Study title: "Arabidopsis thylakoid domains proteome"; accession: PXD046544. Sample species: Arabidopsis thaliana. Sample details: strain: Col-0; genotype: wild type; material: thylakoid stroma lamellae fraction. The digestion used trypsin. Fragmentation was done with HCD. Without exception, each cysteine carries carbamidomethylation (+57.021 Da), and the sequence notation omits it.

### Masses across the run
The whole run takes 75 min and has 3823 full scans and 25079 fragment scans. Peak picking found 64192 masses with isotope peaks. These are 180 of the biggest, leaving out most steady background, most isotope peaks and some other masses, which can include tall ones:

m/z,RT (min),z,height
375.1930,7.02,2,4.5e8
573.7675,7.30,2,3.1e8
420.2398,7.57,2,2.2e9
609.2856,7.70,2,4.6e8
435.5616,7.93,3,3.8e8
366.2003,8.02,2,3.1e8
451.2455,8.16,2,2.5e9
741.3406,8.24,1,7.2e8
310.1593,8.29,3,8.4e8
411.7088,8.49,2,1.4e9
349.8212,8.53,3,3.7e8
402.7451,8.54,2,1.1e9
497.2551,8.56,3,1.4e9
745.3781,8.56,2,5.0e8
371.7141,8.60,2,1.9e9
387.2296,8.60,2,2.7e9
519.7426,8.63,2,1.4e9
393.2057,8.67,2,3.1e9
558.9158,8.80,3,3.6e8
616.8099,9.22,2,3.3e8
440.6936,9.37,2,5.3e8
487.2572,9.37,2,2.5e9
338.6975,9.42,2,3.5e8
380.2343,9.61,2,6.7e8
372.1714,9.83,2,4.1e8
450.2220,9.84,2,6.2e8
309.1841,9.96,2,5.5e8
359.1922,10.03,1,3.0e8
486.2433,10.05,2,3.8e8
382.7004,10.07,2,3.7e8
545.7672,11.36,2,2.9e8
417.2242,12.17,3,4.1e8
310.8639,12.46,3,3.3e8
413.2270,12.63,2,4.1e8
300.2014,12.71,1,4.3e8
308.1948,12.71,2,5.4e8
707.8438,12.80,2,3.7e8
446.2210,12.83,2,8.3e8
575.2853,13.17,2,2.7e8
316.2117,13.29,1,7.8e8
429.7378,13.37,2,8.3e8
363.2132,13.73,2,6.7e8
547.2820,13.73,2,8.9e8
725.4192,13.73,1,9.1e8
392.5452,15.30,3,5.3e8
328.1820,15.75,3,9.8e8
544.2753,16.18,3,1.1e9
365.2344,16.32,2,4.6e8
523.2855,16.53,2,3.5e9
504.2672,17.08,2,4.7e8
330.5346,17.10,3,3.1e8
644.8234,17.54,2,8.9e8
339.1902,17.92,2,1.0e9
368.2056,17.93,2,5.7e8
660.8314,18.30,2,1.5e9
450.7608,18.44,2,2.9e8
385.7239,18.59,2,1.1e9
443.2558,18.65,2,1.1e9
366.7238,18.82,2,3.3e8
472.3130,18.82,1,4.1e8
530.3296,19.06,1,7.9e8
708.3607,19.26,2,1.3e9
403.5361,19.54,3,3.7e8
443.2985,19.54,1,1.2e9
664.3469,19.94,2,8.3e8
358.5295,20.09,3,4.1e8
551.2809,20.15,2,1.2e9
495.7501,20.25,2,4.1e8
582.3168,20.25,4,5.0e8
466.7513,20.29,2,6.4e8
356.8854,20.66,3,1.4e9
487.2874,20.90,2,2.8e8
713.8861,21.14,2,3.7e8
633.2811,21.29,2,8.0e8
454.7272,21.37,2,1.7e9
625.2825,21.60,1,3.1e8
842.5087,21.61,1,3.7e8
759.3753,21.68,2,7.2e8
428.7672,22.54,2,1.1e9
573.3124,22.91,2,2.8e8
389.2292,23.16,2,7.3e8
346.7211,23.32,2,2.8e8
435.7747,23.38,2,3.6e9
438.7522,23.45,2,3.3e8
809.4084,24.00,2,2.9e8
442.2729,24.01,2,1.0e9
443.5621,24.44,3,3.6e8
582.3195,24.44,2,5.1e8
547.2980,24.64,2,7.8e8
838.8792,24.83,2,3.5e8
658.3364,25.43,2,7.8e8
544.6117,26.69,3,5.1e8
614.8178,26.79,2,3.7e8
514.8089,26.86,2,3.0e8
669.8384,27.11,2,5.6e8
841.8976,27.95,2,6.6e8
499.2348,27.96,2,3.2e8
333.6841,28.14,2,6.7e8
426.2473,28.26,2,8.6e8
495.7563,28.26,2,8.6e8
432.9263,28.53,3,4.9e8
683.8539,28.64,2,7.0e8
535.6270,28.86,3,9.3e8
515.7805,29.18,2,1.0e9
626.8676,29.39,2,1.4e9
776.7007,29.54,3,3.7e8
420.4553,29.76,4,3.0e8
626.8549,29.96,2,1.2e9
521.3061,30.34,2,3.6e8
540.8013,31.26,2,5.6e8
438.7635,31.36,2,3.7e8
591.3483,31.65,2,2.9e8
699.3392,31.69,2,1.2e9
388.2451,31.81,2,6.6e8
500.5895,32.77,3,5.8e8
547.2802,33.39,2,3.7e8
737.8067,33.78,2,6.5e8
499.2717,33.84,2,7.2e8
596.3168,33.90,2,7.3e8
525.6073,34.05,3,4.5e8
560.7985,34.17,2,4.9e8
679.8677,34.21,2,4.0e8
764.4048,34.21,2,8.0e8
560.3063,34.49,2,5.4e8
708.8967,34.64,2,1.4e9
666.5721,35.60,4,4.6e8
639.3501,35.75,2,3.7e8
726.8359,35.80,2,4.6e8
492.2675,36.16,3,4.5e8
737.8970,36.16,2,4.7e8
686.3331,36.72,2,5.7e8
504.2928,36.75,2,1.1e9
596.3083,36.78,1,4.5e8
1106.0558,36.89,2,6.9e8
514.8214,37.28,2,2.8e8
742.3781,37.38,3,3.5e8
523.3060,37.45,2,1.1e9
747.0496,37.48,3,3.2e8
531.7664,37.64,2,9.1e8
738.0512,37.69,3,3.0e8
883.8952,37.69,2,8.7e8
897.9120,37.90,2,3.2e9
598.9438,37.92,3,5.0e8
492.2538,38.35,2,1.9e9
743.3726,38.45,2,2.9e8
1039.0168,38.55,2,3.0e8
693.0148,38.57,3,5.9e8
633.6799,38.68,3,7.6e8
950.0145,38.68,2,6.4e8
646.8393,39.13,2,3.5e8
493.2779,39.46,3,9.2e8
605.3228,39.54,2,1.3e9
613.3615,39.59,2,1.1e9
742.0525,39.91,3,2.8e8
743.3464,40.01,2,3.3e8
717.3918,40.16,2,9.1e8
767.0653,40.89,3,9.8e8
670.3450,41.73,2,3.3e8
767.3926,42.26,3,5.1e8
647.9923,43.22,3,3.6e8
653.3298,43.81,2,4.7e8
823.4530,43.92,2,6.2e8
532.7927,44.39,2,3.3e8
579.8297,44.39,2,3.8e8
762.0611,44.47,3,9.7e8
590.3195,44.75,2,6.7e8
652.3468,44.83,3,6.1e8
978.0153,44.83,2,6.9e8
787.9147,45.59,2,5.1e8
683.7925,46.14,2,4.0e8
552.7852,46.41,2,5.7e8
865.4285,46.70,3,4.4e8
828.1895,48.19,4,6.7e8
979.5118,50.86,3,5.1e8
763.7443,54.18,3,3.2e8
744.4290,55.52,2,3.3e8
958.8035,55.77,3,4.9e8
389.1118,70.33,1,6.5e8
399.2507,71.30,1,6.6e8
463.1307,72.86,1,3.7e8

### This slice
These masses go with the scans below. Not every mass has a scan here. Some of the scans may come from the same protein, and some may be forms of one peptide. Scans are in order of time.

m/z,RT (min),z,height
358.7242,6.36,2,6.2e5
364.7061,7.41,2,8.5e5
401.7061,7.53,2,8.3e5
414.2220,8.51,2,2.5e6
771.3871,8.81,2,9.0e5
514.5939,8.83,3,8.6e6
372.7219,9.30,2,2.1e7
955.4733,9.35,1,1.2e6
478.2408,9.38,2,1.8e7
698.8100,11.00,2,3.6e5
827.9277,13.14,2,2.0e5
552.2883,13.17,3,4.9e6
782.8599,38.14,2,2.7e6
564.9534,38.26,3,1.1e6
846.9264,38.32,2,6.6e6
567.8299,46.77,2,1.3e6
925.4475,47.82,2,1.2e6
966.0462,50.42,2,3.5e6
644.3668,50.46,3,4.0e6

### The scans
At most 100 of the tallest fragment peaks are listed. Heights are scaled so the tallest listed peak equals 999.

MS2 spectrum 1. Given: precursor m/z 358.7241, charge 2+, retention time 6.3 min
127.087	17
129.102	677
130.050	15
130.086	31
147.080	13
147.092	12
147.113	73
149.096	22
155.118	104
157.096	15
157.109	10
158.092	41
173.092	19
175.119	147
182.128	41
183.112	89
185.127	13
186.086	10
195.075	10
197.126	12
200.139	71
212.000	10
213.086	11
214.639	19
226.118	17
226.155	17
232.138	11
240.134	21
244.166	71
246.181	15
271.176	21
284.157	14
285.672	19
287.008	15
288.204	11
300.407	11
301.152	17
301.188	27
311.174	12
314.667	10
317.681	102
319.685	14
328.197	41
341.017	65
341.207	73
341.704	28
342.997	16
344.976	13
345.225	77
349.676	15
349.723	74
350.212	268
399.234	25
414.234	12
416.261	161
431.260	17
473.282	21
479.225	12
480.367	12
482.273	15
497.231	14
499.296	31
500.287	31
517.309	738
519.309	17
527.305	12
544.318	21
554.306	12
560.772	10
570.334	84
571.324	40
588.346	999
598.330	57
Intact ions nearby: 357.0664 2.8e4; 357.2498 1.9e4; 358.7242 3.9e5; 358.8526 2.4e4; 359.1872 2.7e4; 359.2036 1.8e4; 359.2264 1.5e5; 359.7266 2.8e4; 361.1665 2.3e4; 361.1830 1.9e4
Best hit: KATAGLR
Reliability: firm, 99%
Peaks accounted for: y1-H2O (157.109), y1-NH3 (158.092), internal AT (173.092), y1 (175.119), b2-H2O (182.128), b2-NH3 (183.112), b2 (200.139), y2-NH3 (271.176), b3-NH3 (284.157), y6-H2O^2 (285.672), y2 (288.204), internal ATAG (301.152), b3 (301.188), y3-NH3 (328.197), y3 (345.225), precursor-NH3^2 (350.212), y4-NH3 (399.234), y4 (416.261), y5-H2O (499.296), y5-NH3 (500.287), y5 (517.309), y6-H2O (570.334), y6-NH3 (571.324), y6 (588.346)

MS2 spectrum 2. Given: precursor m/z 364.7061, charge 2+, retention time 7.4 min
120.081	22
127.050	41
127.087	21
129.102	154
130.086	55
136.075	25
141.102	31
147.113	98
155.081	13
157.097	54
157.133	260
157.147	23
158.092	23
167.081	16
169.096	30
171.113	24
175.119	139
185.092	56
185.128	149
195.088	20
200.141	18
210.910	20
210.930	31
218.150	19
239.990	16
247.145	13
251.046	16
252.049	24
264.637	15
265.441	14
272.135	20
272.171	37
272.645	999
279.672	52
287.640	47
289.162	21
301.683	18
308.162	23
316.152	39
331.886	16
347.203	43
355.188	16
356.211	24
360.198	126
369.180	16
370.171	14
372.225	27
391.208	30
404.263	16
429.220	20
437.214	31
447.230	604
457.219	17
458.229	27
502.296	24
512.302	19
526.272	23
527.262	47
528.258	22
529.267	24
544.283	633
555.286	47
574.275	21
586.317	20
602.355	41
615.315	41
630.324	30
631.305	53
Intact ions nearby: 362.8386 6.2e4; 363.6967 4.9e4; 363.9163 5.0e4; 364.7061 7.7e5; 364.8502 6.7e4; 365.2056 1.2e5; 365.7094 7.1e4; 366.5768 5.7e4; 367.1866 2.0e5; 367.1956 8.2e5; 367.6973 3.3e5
Best hit: LAPSANR
Reliability: firm, 99%
Peaks accounted for: internal AP-CO (141.102), internal PS-CO (157.097), a2 (157.133), y1-NH3 (158.092), internal PS-H2O (167.081), internal AP (169.096), y1 (175.119), internal PS (185.092), b2 (185.128), y2-NH3 (272.135), y5^2 (272.645), y2 (289.162), y6^2 (308.162), y3 (360.198), internal PSAN (370.171), y4-H2O (429.220), y4 (447.230), y5-H2O (526.272), y5-NH3 (527.262), y5 (544.283), y6 (615.315)

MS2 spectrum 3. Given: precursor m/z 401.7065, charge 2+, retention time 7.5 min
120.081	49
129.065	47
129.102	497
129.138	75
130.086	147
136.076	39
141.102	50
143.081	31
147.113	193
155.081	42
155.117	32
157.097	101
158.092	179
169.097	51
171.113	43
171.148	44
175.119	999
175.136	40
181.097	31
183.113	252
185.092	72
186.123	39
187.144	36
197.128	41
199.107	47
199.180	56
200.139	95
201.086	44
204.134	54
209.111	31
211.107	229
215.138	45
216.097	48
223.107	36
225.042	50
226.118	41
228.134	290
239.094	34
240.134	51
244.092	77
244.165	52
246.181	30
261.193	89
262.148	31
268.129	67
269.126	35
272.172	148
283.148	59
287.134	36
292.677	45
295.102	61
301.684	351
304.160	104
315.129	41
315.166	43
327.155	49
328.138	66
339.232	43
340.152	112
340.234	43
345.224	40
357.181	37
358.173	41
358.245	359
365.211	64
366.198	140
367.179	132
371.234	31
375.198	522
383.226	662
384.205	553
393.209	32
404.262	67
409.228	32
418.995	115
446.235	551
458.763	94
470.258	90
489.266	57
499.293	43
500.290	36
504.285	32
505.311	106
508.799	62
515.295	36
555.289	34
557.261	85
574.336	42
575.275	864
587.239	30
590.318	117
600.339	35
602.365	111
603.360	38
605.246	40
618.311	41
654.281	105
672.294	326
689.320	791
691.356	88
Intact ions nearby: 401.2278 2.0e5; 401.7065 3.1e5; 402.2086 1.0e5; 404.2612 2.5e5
Best hit: LNEAAER
Reliability: firm, 99%
Peaks accounted for: internal AA (143.081), y1-NH3 (158.092), y1 (175.119), a2 (200.139), internal EA (201.086), b2-NH3 (211.107), internal NE-CO (216.097), b2 (228.134), internal NE (244.092), y2-NH3 (287.134), y2 (304.160), internal NEA (315.129), b3-NH3 (340.152), y3-NH3 (358.173), y3 (375.198), y4 (446.235), y5 (575.275), y6-NH3 (672.294), y6 (689.320)

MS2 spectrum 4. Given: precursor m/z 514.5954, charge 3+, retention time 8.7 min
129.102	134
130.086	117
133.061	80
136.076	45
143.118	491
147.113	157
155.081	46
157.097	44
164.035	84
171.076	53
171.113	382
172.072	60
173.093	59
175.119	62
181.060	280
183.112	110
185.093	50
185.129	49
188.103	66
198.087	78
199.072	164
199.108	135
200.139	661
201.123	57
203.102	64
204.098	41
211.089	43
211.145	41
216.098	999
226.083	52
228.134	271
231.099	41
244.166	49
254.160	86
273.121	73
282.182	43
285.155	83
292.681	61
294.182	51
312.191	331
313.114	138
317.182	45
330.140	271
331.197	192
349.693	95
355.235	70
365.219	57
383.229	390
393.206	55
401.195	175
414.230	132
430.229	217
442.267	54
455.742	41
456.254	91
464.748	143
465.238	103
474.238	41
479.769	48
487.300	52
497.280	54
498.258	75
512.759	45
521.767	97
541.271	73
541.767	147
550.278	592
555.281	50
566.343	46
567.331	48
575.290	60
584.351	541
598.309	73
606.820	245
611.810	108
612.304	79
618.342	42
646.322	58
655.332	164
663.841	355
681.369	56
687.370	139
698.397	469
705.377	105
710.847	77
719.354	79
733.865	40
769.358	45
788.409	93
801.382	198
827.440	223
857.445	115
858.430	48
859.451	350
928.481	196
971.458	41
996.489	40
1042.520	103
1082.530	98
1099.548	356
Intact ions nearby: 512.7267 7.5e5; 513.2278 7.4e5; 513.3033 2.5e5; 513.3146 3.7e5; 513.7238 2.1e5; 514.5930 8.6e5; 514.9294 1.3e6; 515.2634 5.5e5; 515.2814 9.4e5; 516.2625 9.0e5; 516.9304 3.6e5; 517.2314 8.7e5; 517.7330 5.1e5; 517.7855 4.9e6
Best hit: SQNLGNTENPRPSK
Reliability: firm, 99%
Peaks accounted for: y1-H2O (129.102), y1-NH3 (130.086), internal LG-CO (143.118), y1 (147.113), y3-H2O^2 (157.097), internal LG (171.113), internal GN (172.072), internal PS (185.093), a2 (188.103), b2-H2O (198.087), b2-NH3 (199.072), internal NL-CO (200.139), internal TE-CO (203.102), b2 (216.098), internal NL (228.134), internal TE (231.099), internal PR (254.160), internal GNT (273.121), internal NLG (285.155), y5^2 (292.681), b3-NH3 (313.114), b3 (330.140), y3 (331.197), y8-H2O^2 (455.742), y8^2 (464.748), y4 (487.300), y9-H2O^2 (512.759), y9^2 (521.767), y10-H2O^2 (541.271), y10-NH3^2 (541.767), y10^2 (550.278), y5-H2O (566.343), y5 (584.351), y11-NH3^2 (598.309), y11^2 (606.820), y12-NH3^2 (655.332), y12^2 (663.841), y6-NH3 (681.369), y6 (698.397), y13-NH3^2 (719.354), y7 (827.440), y8 (928.481), y9 (1042.520), y10-NH3 (1082.530), y10 (1099.548)

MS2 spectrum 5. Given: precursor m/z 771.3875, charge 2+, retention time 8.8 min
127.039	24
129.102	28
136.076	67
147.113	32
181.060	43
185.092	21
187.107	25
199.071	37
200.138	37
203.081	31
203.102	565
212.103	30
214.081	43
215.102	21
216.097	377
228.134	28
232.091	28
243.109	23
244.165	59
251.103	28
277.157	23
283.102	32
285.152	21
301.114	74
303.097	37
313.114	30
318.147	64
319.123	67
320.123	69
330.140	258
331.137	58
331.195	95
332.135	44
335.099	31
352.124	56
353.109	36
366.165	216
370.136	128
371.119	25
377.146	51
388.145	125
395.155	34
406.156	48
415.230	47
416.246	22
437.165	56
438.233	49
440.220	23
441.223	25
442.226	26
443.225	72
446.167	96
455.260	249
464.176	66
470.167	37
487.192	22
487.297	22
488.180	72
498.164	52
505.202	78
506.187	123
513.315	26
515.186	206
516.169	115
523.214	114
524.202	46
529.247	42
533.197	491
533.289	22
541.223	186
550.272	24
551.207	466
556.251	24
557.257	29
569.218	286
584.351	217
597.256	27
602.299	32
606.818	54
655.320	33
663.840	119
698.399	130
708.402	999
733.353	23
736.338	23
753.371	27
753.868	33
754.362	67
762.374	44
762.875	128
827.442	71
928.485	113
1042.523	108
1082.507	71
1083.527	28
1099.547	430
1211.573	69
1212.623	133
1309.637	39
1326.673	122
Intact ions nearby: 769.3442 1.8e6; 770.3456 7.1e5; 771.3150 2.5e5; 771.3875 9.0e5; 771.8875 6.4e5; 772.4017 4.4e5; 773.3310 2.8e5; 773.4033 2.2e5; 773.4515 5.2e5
Same neutral mass as scan 4, in a different charge state and at about the same time. Shared peaks include scan 4's y6, y7, y8, y9, y10, y10^2, y11^2 and y12^2.
Best hit: SQNLGNTENPRPSK
Reliability: firm, 99%
Peaks accounted for: y1-H2O (129.102), y1 (147.113), b2-NH3 (199.071), b2 (216.097), b3-NH3 (313.114), b3 (330.140), y3 (331.195), a4 (415.230), b4 (443.225), y4 (487.297), y10^2 (550.272), y5 (584.351), b6-NH3 (597.256), y11^2 (606.818), y12-NH3^2 (655.320), y12^2 (663.840), y6 (698.399), precursor-H2O^2 (762.374), precursor-NH3^2 (762.875), y7 (827.442), y8 (928.485), y9 (1042.523), y10 (1099.547), b11 (1211.573), y11 (1212.623), y12-NH3 (1309.637), y12 (1326.673)

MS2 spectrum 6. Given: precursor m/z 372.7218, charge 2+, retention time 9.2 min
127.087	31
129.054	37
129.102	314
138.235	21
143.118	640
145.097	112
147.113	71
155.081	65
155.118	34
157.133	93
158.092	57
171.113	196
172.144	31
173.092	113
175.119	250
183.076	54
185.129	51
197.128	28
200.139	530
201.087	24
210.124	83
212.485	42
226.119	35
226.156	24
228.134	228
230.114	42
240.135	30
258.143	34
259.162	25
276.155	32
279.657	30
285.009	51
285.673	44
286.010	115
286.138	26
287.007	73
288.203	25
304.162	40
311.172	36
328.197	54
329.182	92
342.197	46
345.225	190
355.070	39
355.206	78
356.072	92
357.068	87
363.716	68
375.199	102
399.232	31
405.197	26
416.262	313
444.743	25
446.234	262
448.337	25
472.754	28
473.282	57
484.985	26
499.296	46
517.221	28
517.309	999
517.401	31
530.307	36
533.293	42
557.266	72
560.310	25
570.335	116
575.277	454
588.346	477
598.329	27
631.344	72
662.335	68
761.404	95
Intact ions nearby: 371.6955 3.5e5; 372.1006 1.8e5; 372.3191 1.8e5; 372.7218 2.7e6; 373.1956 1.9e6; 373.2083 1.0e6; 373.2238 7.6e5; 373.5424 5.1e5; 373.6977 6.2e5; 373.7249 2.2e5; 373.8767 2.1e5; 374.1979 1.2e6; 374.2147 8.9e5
Against scan 1, this peptide measures about 28.00 Da heavier. The peaks in common include scan 1's y1, y2, y3, y4, y5 and y6. Moved by the same mass: that scan's b2 to 228.134, b3 to 329.182.
Best hit: K(fo)ATAGLR
Reliability: tentative, 55%
Runners-up: (fo)-KATAGLR - speculative, 30%
The fragments leave the site open.
Peaks accounted for, taking the likeliest candidate: a1 (129.102), internal GL-CO (143.118), internal AT-CO (145.097), internal AT-H2O (155.081), y1-NH3 (158.092), internal GL (171.113), internal AT (173.092), y1 (175.119), a2 (200.139), b2-H2O (210.124), b2 (228.134), internal TAG (230.114), y5^2 (259.162), y6-H2O^2 (285.673), y2 (288.203), b3-H2O (311.172), y3-NH3 (328.197), b3 (329.182), y3 (345.225), precursor-H2O^2 (363.716), y4-NH3 (399.232), y4 (416.262), y5-H2O (499.296), y5 (517.309), y6 (588.346)

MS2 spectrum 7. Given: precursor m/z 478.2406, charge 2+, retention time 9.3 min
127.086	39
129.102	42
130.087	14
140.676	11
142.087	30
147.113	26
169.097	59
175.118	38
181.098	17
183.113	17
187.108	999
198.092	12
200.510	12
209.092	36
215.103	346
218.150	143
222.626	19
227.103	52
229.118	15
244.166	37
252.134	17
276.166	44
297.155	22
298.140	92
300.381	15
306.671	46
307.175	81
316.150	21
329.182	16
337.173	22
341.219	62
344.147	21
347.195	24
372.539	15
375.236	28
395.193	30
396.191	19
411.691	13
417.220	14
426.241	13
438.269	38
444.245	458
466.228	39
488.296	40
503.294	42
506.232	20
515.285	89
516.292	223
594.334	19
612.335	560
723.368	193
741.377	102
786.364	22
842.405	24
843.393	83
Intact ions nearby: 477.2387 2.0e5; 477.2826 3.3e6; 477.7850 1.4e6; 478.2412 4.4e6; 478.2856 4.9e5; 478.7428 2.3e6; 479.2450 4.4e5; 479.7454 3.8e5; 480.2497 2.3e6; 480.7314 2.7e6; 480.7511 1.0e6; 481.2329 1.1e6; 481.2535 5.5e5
Best hit: DVEPAPEAK
Reliability: firm, 99%
Peaks accounted for: y1-H2O (129.102), y1-NH3 (130.087), y1 (147.113), internal PA (169.097), a2 (187.108), internal EP-H2O (209.092), b2 (215.103), y2 (218.150), y4^2 (222.626), internal EP (227.103), internal VE (229.118), internal EPA (298.140), y6^2 (306.671), a3 (316.150), y3-H2O (329.182), b3 (344.147), y3 (347.195), internal EPAP (395.193), y4 (444.245), internal PAPEA (466.228), y5 (515.285), y6 (612.335), y7-H2O (723.368), y7 (741.377)

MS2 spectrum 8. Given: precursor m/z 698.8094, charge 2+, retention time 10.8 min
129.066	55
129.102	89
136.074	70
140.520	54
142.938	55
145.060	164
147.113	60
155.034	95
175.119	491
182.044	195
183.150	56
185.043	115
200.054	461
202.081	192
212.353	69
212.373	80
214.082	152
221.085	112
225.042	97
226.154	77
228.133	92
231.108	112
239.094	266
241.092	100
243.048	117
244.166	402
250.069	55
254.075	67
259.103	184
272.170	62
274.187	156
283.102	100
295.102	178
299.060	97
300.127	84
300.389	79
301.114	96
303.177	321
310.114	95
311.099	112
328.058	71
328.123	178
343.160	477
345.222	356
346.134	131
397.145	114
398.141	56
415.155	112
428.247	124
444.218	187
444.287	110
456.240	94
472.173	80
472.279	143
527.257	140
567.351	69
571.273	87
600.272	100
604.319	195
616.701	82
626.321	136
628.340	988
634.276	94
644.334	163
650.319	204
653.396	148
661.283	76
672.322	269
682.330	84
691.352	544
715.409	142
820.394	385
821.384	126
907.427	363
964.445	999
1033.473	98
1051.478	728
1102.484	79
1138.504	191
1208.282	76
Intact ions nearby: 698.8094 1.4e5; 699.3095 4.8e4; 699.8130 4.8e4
Best hit: SGGGSSGSESCVAVR
Reliability: firm, 99%
Peaks accounted for: b2 (145.060), y1 (175.119), b3 (202.081), a4 (231.108), b4-H2O (241.092), b4 (259.103), y2 (274.187), b5-H2O (328.123), y3 (345.222), b5 (346.134), b6-H2O (415.155), y4 (444.287), b7-H2O (472.173), y5 (604.319), y6 (691.352), y7 (820.394), y8 (907.427), y9 (964.445), y10-H2O (1033.473), y10 (1051.478), y11 (1138.504)

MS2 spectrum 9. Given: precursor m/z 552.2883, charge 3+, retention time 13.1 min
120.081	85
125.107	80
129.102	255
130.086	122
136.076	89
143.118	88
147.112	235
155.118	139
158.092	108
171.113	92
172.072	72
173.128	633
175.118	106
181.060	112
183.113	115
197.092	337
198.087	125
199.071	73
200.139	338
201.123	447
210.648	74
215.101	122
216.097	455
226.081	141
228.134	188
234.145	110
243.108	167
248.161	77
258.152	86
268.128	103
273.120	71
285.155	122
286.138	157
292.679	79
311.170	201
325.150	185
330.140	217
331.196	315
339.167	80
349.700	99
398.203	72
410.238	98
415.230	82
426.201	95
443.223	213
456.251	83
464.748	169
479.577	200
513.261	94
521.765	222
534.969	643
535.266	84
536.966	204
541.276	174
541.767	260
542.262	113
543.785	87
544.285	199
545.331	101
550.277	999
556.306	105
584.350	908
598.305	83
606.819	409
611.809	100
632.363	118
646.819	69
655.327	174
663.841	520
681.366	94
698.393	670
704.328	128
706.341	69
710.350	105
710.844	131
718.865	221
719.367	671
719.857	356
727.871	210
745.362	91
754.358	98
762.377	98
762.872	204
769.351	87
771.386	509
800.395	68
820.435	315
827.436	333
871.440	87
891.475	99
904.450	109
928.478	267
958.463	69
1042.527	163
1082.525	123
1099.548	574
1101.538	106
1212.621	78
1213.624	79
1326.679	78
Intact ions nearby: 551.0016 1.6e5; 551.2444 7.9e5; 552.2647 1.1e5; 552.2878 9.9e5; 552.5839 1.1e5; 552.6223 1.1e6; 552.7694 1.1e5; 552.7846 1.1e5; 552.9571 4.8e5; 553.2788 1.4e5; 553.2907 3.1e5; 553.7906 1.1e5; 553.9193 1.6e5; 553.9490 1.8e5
Compared with scan 4, this peptide measures about 113.08 Da heavier. Shared peaks include scan 4's y8, y8^2, y9, y9^2, y10, y10^2, y11^2 and y12^2. Shifted by that mass: that scan's b3 to 443.223 (b4 here).
Best hit: LSQNLGNTENPRPSK
Reliability: firm, 99%
Peaks accounted for: y1-H2O (129.102), y1-NH3 (130.086), internal LG-CO (143.118), y1 (147.112), internal LG (171.113), internal GN (172.072), a2 (173.128), b2-H2O (183.113), internal SQ-H2O (198.087), internal NL-CO (200.139), b2 (201.123), internal SQ (216.097), internal NL (228.134), y2 (234.145), internal QN (243.108), internal GNT (273.120), internal NLG (285.155), y5^2 (292.679), b3-H2O (311.170), internal SQN (330.140), y3 (331.196), y6^2 (349.700), a4 (415.230), b4-NH3 (426.201), b4 (443.223), y8^2 (464.748), y9^2 (521.765), y10-H2O^2 (541.276), y10-NH3^2 (541.767), y10^2 (550.277), b5 (556.306), y5 (584.350), y11-NH3^2 (598.305), y11^2 (606.819), y12-NH3^2 (655.327), y12^2 (663.841), y6-NH3 (681.366), y6 (698.393), b7-NH3 (710.350), y13-H2O^2 (718.865), y13^2 (727.871), y14-H2O^2 (762.377), y14-NH3^2 (762.872), y14^2 (771.386), y7 (827.436), y8 (928.478), y9 (1042.527), y10-NH3 (1082.525), y10 (1099.548), y11 (1212.621), y11 13C (1213.624), y12 (1326.679)

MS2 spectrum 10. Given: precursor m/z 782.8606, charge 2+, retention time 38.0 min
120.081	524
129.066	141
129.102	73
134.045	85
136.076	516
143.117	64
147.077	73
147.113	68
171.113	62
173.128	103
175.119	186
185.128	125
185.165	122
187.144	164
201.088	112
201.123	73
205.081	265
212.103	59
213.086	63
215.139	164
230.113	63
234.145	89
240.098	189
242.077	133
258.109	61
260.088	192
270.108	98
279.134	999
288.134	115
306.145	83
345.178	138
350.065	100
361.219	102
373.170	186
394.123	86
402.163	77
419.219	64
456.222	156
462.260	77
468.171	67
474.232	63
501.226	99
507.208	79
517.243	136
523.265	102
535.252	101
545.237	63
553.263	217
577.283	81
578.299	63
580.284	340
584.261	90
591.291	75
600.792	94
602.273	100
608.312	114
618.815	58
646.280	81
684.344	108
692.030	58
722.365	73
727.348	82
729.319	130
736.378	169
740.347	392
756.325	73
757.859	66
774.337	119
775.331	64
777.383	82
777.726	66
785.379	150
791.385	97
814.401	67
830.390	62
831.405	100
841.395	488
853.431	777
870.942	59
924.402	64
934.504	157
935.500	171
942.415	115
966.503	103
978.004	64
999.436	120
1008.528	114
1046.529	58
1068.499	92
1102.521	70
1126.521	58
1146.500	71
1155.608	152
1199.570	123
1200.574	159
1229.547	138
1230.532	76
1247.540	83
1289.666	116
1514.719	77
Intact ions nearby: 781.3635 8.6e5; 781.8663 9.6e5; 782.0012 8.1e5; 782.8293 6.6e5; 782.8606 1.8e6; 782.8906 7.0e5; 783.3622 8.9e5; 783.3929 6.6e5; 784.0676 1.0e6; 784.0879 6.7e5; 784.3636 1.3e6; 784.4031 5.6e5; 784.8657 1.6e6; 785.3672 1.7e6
Best hit: DSGLQTGDPAGFTLAD
Reliability: firm, 99%
Peaks accounted for: immonium F (120.081), y1 (134.045), y2 (205.081), b3-H2O (242.077), b3 (260.088), a4 (345.178), b4 (373.170), y4 (419.219), b5 (501.226), b6-H2O (584.261), b6 (602.273), b8-H2O (756.325), b8 (774.337), y8 (791.385), b10-H2O (924.402), b10 (942.415), b11 (999.436), b12 (1146.500), b13-H2O (1229.547), b13-NH3 (1230.532), b13 (1247.540)

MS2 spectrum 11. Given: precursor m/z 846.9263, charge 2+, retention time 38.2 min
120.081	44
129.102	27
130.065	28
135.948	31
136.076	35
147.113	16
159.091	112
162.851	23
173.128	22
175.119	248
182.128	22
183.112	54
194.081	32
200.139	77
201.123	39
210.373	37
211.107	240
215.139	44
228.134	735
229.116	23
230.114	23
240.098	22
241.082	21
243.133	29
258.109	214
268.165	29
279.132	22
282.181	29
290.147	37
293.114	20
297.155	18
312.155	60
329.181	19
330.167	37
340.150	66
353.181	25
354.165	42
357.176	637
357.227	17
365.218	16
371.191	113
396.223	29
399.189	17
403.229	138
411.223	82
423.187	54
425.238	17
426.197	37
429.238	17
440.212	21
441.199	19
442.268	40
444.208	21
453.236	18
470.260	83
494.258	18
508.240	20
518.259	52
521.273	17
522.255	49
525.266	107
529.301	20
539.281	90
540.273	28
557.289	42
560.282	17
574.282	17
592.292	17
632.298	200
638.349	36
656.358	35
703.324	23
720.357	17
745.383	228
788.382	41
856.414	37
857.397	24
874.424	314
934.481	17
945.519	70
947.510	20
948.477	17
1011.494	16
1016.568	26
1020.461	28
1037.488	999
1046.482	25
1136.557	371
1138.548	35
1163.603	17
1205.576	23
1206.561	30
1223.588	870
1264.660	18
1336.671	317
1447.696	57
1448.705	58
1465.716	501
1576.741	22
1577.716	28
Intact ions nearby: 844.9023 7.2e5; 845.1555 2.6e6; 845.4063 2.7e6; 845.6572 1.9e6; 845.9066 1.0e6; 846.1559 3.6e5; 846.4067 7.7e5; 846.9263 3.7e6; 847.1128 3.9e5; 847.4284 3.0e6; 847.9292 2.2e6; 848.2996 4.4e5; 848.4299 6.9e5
Best hit: VQELSVYEINDLDR
Reliability: firm, 99%
Peaks accounted for: immonium Y (136.076), internal LS-CO (173.128), y1 (175.119), internal LS-H2O (183.112), a2 (200.139), internal LS (201.123), b2-NH3 (211.107), internal EL-CO (215.139), b2 (228.134), internal DL (229.116), internal QE-CO (230.114), internal QE-H2O (240.098), internal EL (243.133), internal QE (258.109), y2 (290.147), internal YE (293.114), internal ELS-H2O (312.155), a3 (329.181), internal ELS (330.167), b3-NH3 (340.150), internal QEL-H2O (353.181), b3 (357.176), internal QEL (371.191), y3 (403.229), a4 (442.268), b4-NH3 (453.236), b4 (470.260), y4 (518.259), a5 (529.301), b5-H2O (539.281), b5 (557.289), y5 (632.298), b6-H2O (638.349), b6 (656.358), y6 (745.383), y13-H2O^2 (788.382), y7-H2O (856.414), y7-NH3 (857.397), y7 (874.424), y8-NH3 (1020.461), y8 (1037.488), y9 (1136.557), y10-H2O (1205.576), y10-NH3 (1206.561), y10 (1223.588), y11 (1336.671), y12-H2O (1447.696), y12-H2O 13C (1448.705), y12 (1465.716), y13-NH3 (1576.741)

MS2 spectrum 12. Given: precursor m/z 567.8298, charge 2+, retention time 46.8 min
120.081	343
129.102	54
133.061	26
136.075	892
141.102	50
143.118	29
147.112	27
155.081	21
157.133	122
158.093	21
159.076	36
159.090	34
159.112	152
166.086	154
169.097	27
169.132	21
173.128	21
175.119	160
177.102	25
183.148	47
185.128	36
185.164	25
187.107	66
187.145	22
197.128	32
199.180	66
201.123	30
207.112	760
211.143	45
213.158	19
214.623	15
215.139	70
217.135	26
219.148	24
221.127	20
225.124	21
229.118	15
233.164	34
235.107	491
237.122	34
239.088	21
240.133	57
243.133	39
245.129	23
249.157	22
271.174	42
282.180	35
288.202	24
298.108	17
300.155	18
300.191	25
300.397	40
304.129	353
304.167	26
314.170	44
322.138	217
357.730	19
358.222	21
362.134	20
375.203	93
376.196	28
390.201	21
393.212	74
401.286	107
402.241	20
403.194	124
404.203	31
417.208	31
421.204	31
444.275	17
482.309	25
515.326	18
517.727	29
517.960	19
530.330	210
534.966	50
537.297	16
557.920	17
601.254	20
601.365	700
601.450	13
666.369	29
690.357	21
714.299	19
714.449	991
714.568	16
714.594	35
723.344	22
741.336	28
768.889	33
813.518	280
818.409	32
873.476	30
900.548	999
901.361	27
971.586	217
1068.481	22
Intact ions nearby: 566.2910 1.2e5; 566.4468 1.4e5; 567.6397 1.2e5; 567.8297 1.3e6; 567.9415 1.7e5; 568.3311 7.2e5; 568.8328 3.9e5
Best hit: YASVIAEILR
Reliability: firm, 99%
Peaks accounted for: immonium Y (136.075), internal IA-CO (157.133), y1-NH3 (158.093), internal AS (159.076), internal SV-CO (159.112), internal SV-H2O (169.097), y1 (175.119), internal IA (185.128), internal VI-CO (185.164), internal SV (187.107), a2 (207.112), internal VI (213.158), internal EI-CO (215.139), internal EI-H2O (225.124), b2 (235.107), internal EI (243.133), y2-NH3 (271.174), internal SVI-H2O (282.180), y2 (288.202), internal SVI (300.191), b3-H2O (304.129), internal IAE (314.170), b3 (322.138), y6^2 (357.730), a4 (393.212), y3 (401.286), b4-H2O (403.194), b4 (421.204), y4 (530.330), y5 (601.365), y6 (714.449), y7 (813.518), y8 (900.548), y9 (971.586)

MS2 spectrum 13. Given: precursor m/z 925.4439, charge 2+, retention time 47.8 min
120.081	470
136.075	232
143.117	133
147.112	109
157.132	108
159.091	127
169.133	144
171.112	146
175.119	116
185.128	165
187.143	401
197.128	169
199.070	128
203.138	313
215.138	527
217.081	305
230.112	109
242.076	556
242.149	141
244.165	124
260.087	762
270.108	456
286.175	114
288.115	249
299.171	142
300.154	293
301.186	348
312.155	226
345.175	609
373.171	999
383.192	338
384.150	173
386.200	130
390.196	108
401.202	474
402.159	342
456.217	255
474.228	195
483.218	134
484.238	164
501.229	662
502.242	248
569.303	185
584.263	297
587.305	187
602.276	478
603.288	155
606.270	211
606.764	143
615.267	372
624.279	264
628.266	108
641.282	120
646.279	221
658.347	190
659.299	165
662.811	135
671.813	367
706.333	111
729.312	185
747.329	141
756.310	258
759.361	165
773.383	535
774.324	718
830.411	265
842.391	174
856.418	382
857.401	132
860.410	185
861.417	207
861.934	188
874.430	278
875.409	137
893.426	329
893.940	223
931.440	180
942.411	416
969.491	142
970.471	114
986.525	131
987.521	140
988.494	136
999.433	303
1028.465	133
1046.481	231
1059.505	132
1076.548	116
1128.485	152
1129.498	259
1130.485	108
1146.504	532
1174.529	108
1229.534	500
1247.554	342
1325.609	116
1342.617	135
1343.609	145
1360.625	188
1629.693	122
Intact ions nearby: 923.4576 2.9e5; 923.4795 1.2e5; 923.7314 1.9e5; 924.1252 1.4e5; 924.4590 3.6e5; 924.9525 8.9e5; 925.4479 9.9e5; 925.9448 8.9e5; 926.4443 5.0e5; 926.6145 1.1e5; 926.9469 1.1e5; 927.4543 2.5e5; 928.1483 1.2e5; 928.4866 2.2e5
Relative to scan 10, the neutral mass is about 285.17 Da heavier. Shared peaks include scan 10's b4, b5, b6, b8, b10, b11, b12 and b13. Shifted by that mass: scan 10's y8 to 1076.548 (y11 here).
Best hit: DSGLQTGDPAGFTLADTLA
Reliability: firm, 99%
Peaks accounted for: immonium F (120.081), y2-H2O (185.128), y2 (203.138), b3-H2O (242.076), b3 (260.087), internal GDP (270.108), y3-H2O (286.175), internal GLQ (299.171), internal LAD (300.154), a4 (345.175), b4 (373.171), internal SGLQ (386.200), y4-H2O (401.202), internal QTGD (402.159), b5-H2O (483.218), b5 (501.229), b6-H2O (584.263), b6 (602.276), b7-H2O (641.282), b7 (659.299), b8-H2O (756.310), b8 (774.324), b10 (942.411), b11 (999.433), y11 (1076.548), b12-H2O (1128.485), b12 (1146.504), b13-H2O (1229.534), b13 (1247.554), b14-H2O (1342.617), b14-NH3 (1343.609), b14 (1360.625)

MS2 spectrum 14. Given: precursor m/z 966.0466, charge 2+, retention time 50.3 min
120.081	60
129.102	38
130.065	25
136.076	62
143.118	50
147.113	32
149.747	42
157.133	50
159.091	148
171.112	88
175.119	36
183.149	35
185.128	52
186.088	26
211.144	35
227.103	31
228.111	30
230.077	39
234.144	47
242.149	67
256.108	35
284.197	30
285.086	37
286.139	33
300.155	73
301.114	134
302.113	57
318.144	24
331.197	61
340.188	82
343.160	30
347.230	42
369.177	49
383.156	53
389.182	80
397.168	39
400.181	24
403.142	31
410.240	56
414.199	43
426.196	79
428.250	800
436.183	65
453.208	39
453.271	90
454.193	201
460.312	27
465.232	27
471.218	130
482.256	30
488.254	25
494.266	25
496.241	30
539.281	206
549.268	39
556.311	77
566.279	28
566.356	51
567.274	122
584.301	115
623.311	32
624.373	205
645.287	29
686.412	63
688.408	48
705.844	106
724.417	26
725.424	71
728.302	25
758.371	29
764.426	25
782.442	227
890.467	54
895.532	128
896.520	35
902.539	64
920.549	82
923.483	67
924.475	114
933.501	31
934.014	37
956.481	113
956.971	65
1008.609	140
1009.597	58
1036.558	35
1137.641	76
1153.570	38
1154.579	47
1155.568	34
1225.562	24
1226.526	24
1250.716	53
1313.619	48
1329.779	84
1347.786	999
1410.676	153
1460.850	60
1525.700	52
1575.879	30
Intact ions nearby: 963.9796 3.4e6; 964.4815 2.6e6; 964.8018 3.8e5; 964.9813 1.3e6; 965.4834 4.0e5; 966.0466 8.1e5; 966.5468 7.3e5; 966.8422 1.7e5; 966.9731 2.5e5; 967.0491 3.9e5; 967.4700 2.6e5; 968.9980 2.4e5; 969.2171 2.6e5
Best hit: GLANDLPLELIGTPVPPSK
Reliability: firm, 99%
Peaks accounted for: y1-H2O (129.102), a2 (143.118), y1 (147.113), internal LA-CO (157.133), b2 (171.112), internal LP-CO (183.149), internal LA (185.128), internal AN (186.088), internal LP (211.144), internal ND (230.077), y2 (234.144), b3 (242.149), internal LIG (284.197), internal AND (301.114), y3 (331.197), internal PLE (340.188), internal NDL (343.160), y4-H2O (410.240), internal LAND (414.199), y4 (428.250), b5-H2O (453.208), internal LPLE (453.271), b5-NH3 (454.193), b5 (471.218), a6 (556.311), internal PLELI (566.356), b6-NH3 (567.274), b6 (584.301), y6 (624.373), y7 (725.424), y8-H2O (764.426), y8 (782.442), y9 (895.532), b9 (923.483), y10 (1008.609), b10 (1036.558), y11 (1137.641), y12 (1250.716), y13-H2O (1329.779), y13 (1347.786), y14 (1460.850), y15 (1575.879)

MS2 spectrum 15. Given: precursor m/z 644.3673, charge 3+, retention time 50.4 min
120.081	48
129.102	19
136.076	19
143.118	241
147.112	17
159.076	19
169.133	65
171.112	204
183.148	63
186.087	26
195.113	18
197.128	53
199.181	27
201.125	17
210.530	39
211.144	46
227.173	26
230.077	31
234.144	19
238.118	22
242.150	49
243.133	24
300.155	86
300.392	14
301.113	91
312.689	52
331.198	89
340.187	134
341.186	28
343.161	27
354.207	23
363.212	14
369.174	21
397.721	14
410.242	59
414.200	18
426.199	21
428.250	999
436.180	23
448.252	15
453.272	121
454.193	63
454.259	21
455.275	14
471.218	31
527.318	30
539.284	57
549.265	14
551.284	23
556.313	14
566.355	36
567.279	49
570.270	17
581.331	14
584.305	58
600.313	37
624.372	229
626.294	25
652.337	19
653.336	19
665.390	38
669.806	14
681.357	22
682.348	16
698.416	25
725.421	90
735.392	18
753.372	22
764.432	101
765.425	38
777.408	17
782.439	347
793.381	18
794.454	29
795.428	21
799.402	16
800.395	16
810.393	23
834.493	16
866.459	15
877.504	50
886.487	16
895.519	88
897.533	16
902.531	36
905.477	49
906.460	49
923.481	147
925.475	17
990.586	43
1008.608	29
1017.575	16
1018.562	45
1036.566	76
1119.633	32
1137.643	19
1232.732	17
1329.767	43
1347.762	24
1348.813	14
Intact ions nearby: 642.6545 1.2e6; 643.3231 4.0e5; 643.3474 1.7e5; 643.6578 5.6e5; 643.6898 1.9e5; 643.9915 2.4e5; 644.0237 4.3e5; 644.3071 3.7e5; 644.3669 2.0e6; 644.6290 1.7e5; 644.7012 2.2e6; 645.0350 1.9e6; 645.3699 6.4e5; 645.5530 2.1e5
The same neutral mass as scan 14, in a different charge state and at about the same time. Recurring here: scan 14's y3, y4, y6, y7, y8, y9, y10 and y11.
Best hit: GLANDLPLELIGTPVPPSK
Reliability: firm, 99%
Peaks accounted for: y1-H2O (129.102), a2 (143.118), y1 (147.112), internal GT (159.076), internal PV-CO (169.133), b2 (171.112), internal LP-CO (183.148), internal AN (186.087), internal PP (195.113), internal PV (197.128), internal LI-CO (199.181), internal LP (211.144), internal LI (227.173), internal ND (230.077), y2 (234.144), b3 (242.150), internal LE (243.133), internal AND (301.113), y6^2 (312.689), y3 (331.198), internal PLE (340.187), internal NDL (343.161), y7-H2O^2 (354.207), y7^2 (363.212), y4-H2O (410.242), internal LAND (414.200), y4 (428.250), internal LPLE (453.272), b5-NH3 (454.193), b5 (471.218), y5 (527.318), internal PLELI (566.355), b6-NH3 (567.279), b6 (584.305), y6 (624.372), y13-H2O^2 (665.390), b7 (681.357), y7 (725.421), y8-H2O (764.432), b8-NH3 (777.408), y8 (782.439), y9-H2O (877.504), y9 (895.519), b9-H2O (905.477), b9-NH3 (906.460), b9 (923.481), y10-H2O (990.586), y10 (1008.608), b10-H2O (1018.562), b10 (1036.566), y11-H2O (1119.633), y11 (1137.643), y12-H2O (1232.732), y13-H2O (1329.767)

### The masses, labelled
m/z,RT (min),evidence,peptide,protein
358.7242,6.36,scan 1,KATAGLR,PSAK
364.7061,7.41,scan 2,LAPSANR,PSAK
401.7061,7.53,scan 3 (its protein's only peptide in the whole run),LNEAAER,KEA2 (rests on one peptide)
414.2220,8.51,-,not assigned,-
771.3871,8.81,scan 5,SQNLGNTENPRPSK,AOC1
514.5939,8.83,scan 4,SQNLGNTENPRPSK,AOC1
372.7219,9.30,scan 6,K(fo)ATAGLR (site uncertain),PSAK
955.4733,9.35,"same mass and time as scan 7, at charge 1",DVEPAPEAK,AOC1
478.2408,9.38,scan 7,DVEPAPEAK,AOC1
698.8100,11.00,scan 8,SGGGSSGSESCVAVR,LUT2
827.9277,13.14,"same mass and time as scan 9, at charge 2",LSQNLGNTENPRPSK,AOC1
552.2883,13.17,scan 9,LSQNLGNTENPRPSK,AOC1
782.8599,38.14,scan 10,DSGLQTGDPAGFTLAD,PSAK
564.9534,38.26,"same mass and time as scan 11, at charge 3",VQELSVYEINDLDR,AOC1
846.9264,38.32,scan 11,VQELSVYEINDLDR,AOC1
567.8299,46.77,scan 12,YASVIAEILR,LUT2
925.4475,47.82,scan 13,DSGLQTGDPAGFTLADTLA,PSAK
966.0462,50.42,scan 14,GLANDLPLELIGTPVPPSK,AOC1
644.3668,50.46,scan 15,GLANDLPLELIGTPVPPSK,AOC1

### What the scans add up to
- Scans 1, 2, 6, 10 and 13: 4 peptides of Photosystem I reaction center subunit psaK, chloroplastic (PSAK, Q9SUI5). These scans cover residues 72-85 and 90-108 of its 130 residues.
- Scans 4, 5, 7, 9, 11, 14 and 15: 5 peptides of Allene oxide cyclase 1, chloroplastic (AOC1, Q9LS03). These scans cover residues 67-95 and 214-241 of its 254 residues.
- Scans 8 and 12: 2 peptides of Lycopene epsilon cyclase, chloroplastic (LUT2, Q38932). These scans cover residues 47-61 and 402-411 of its 524 residues.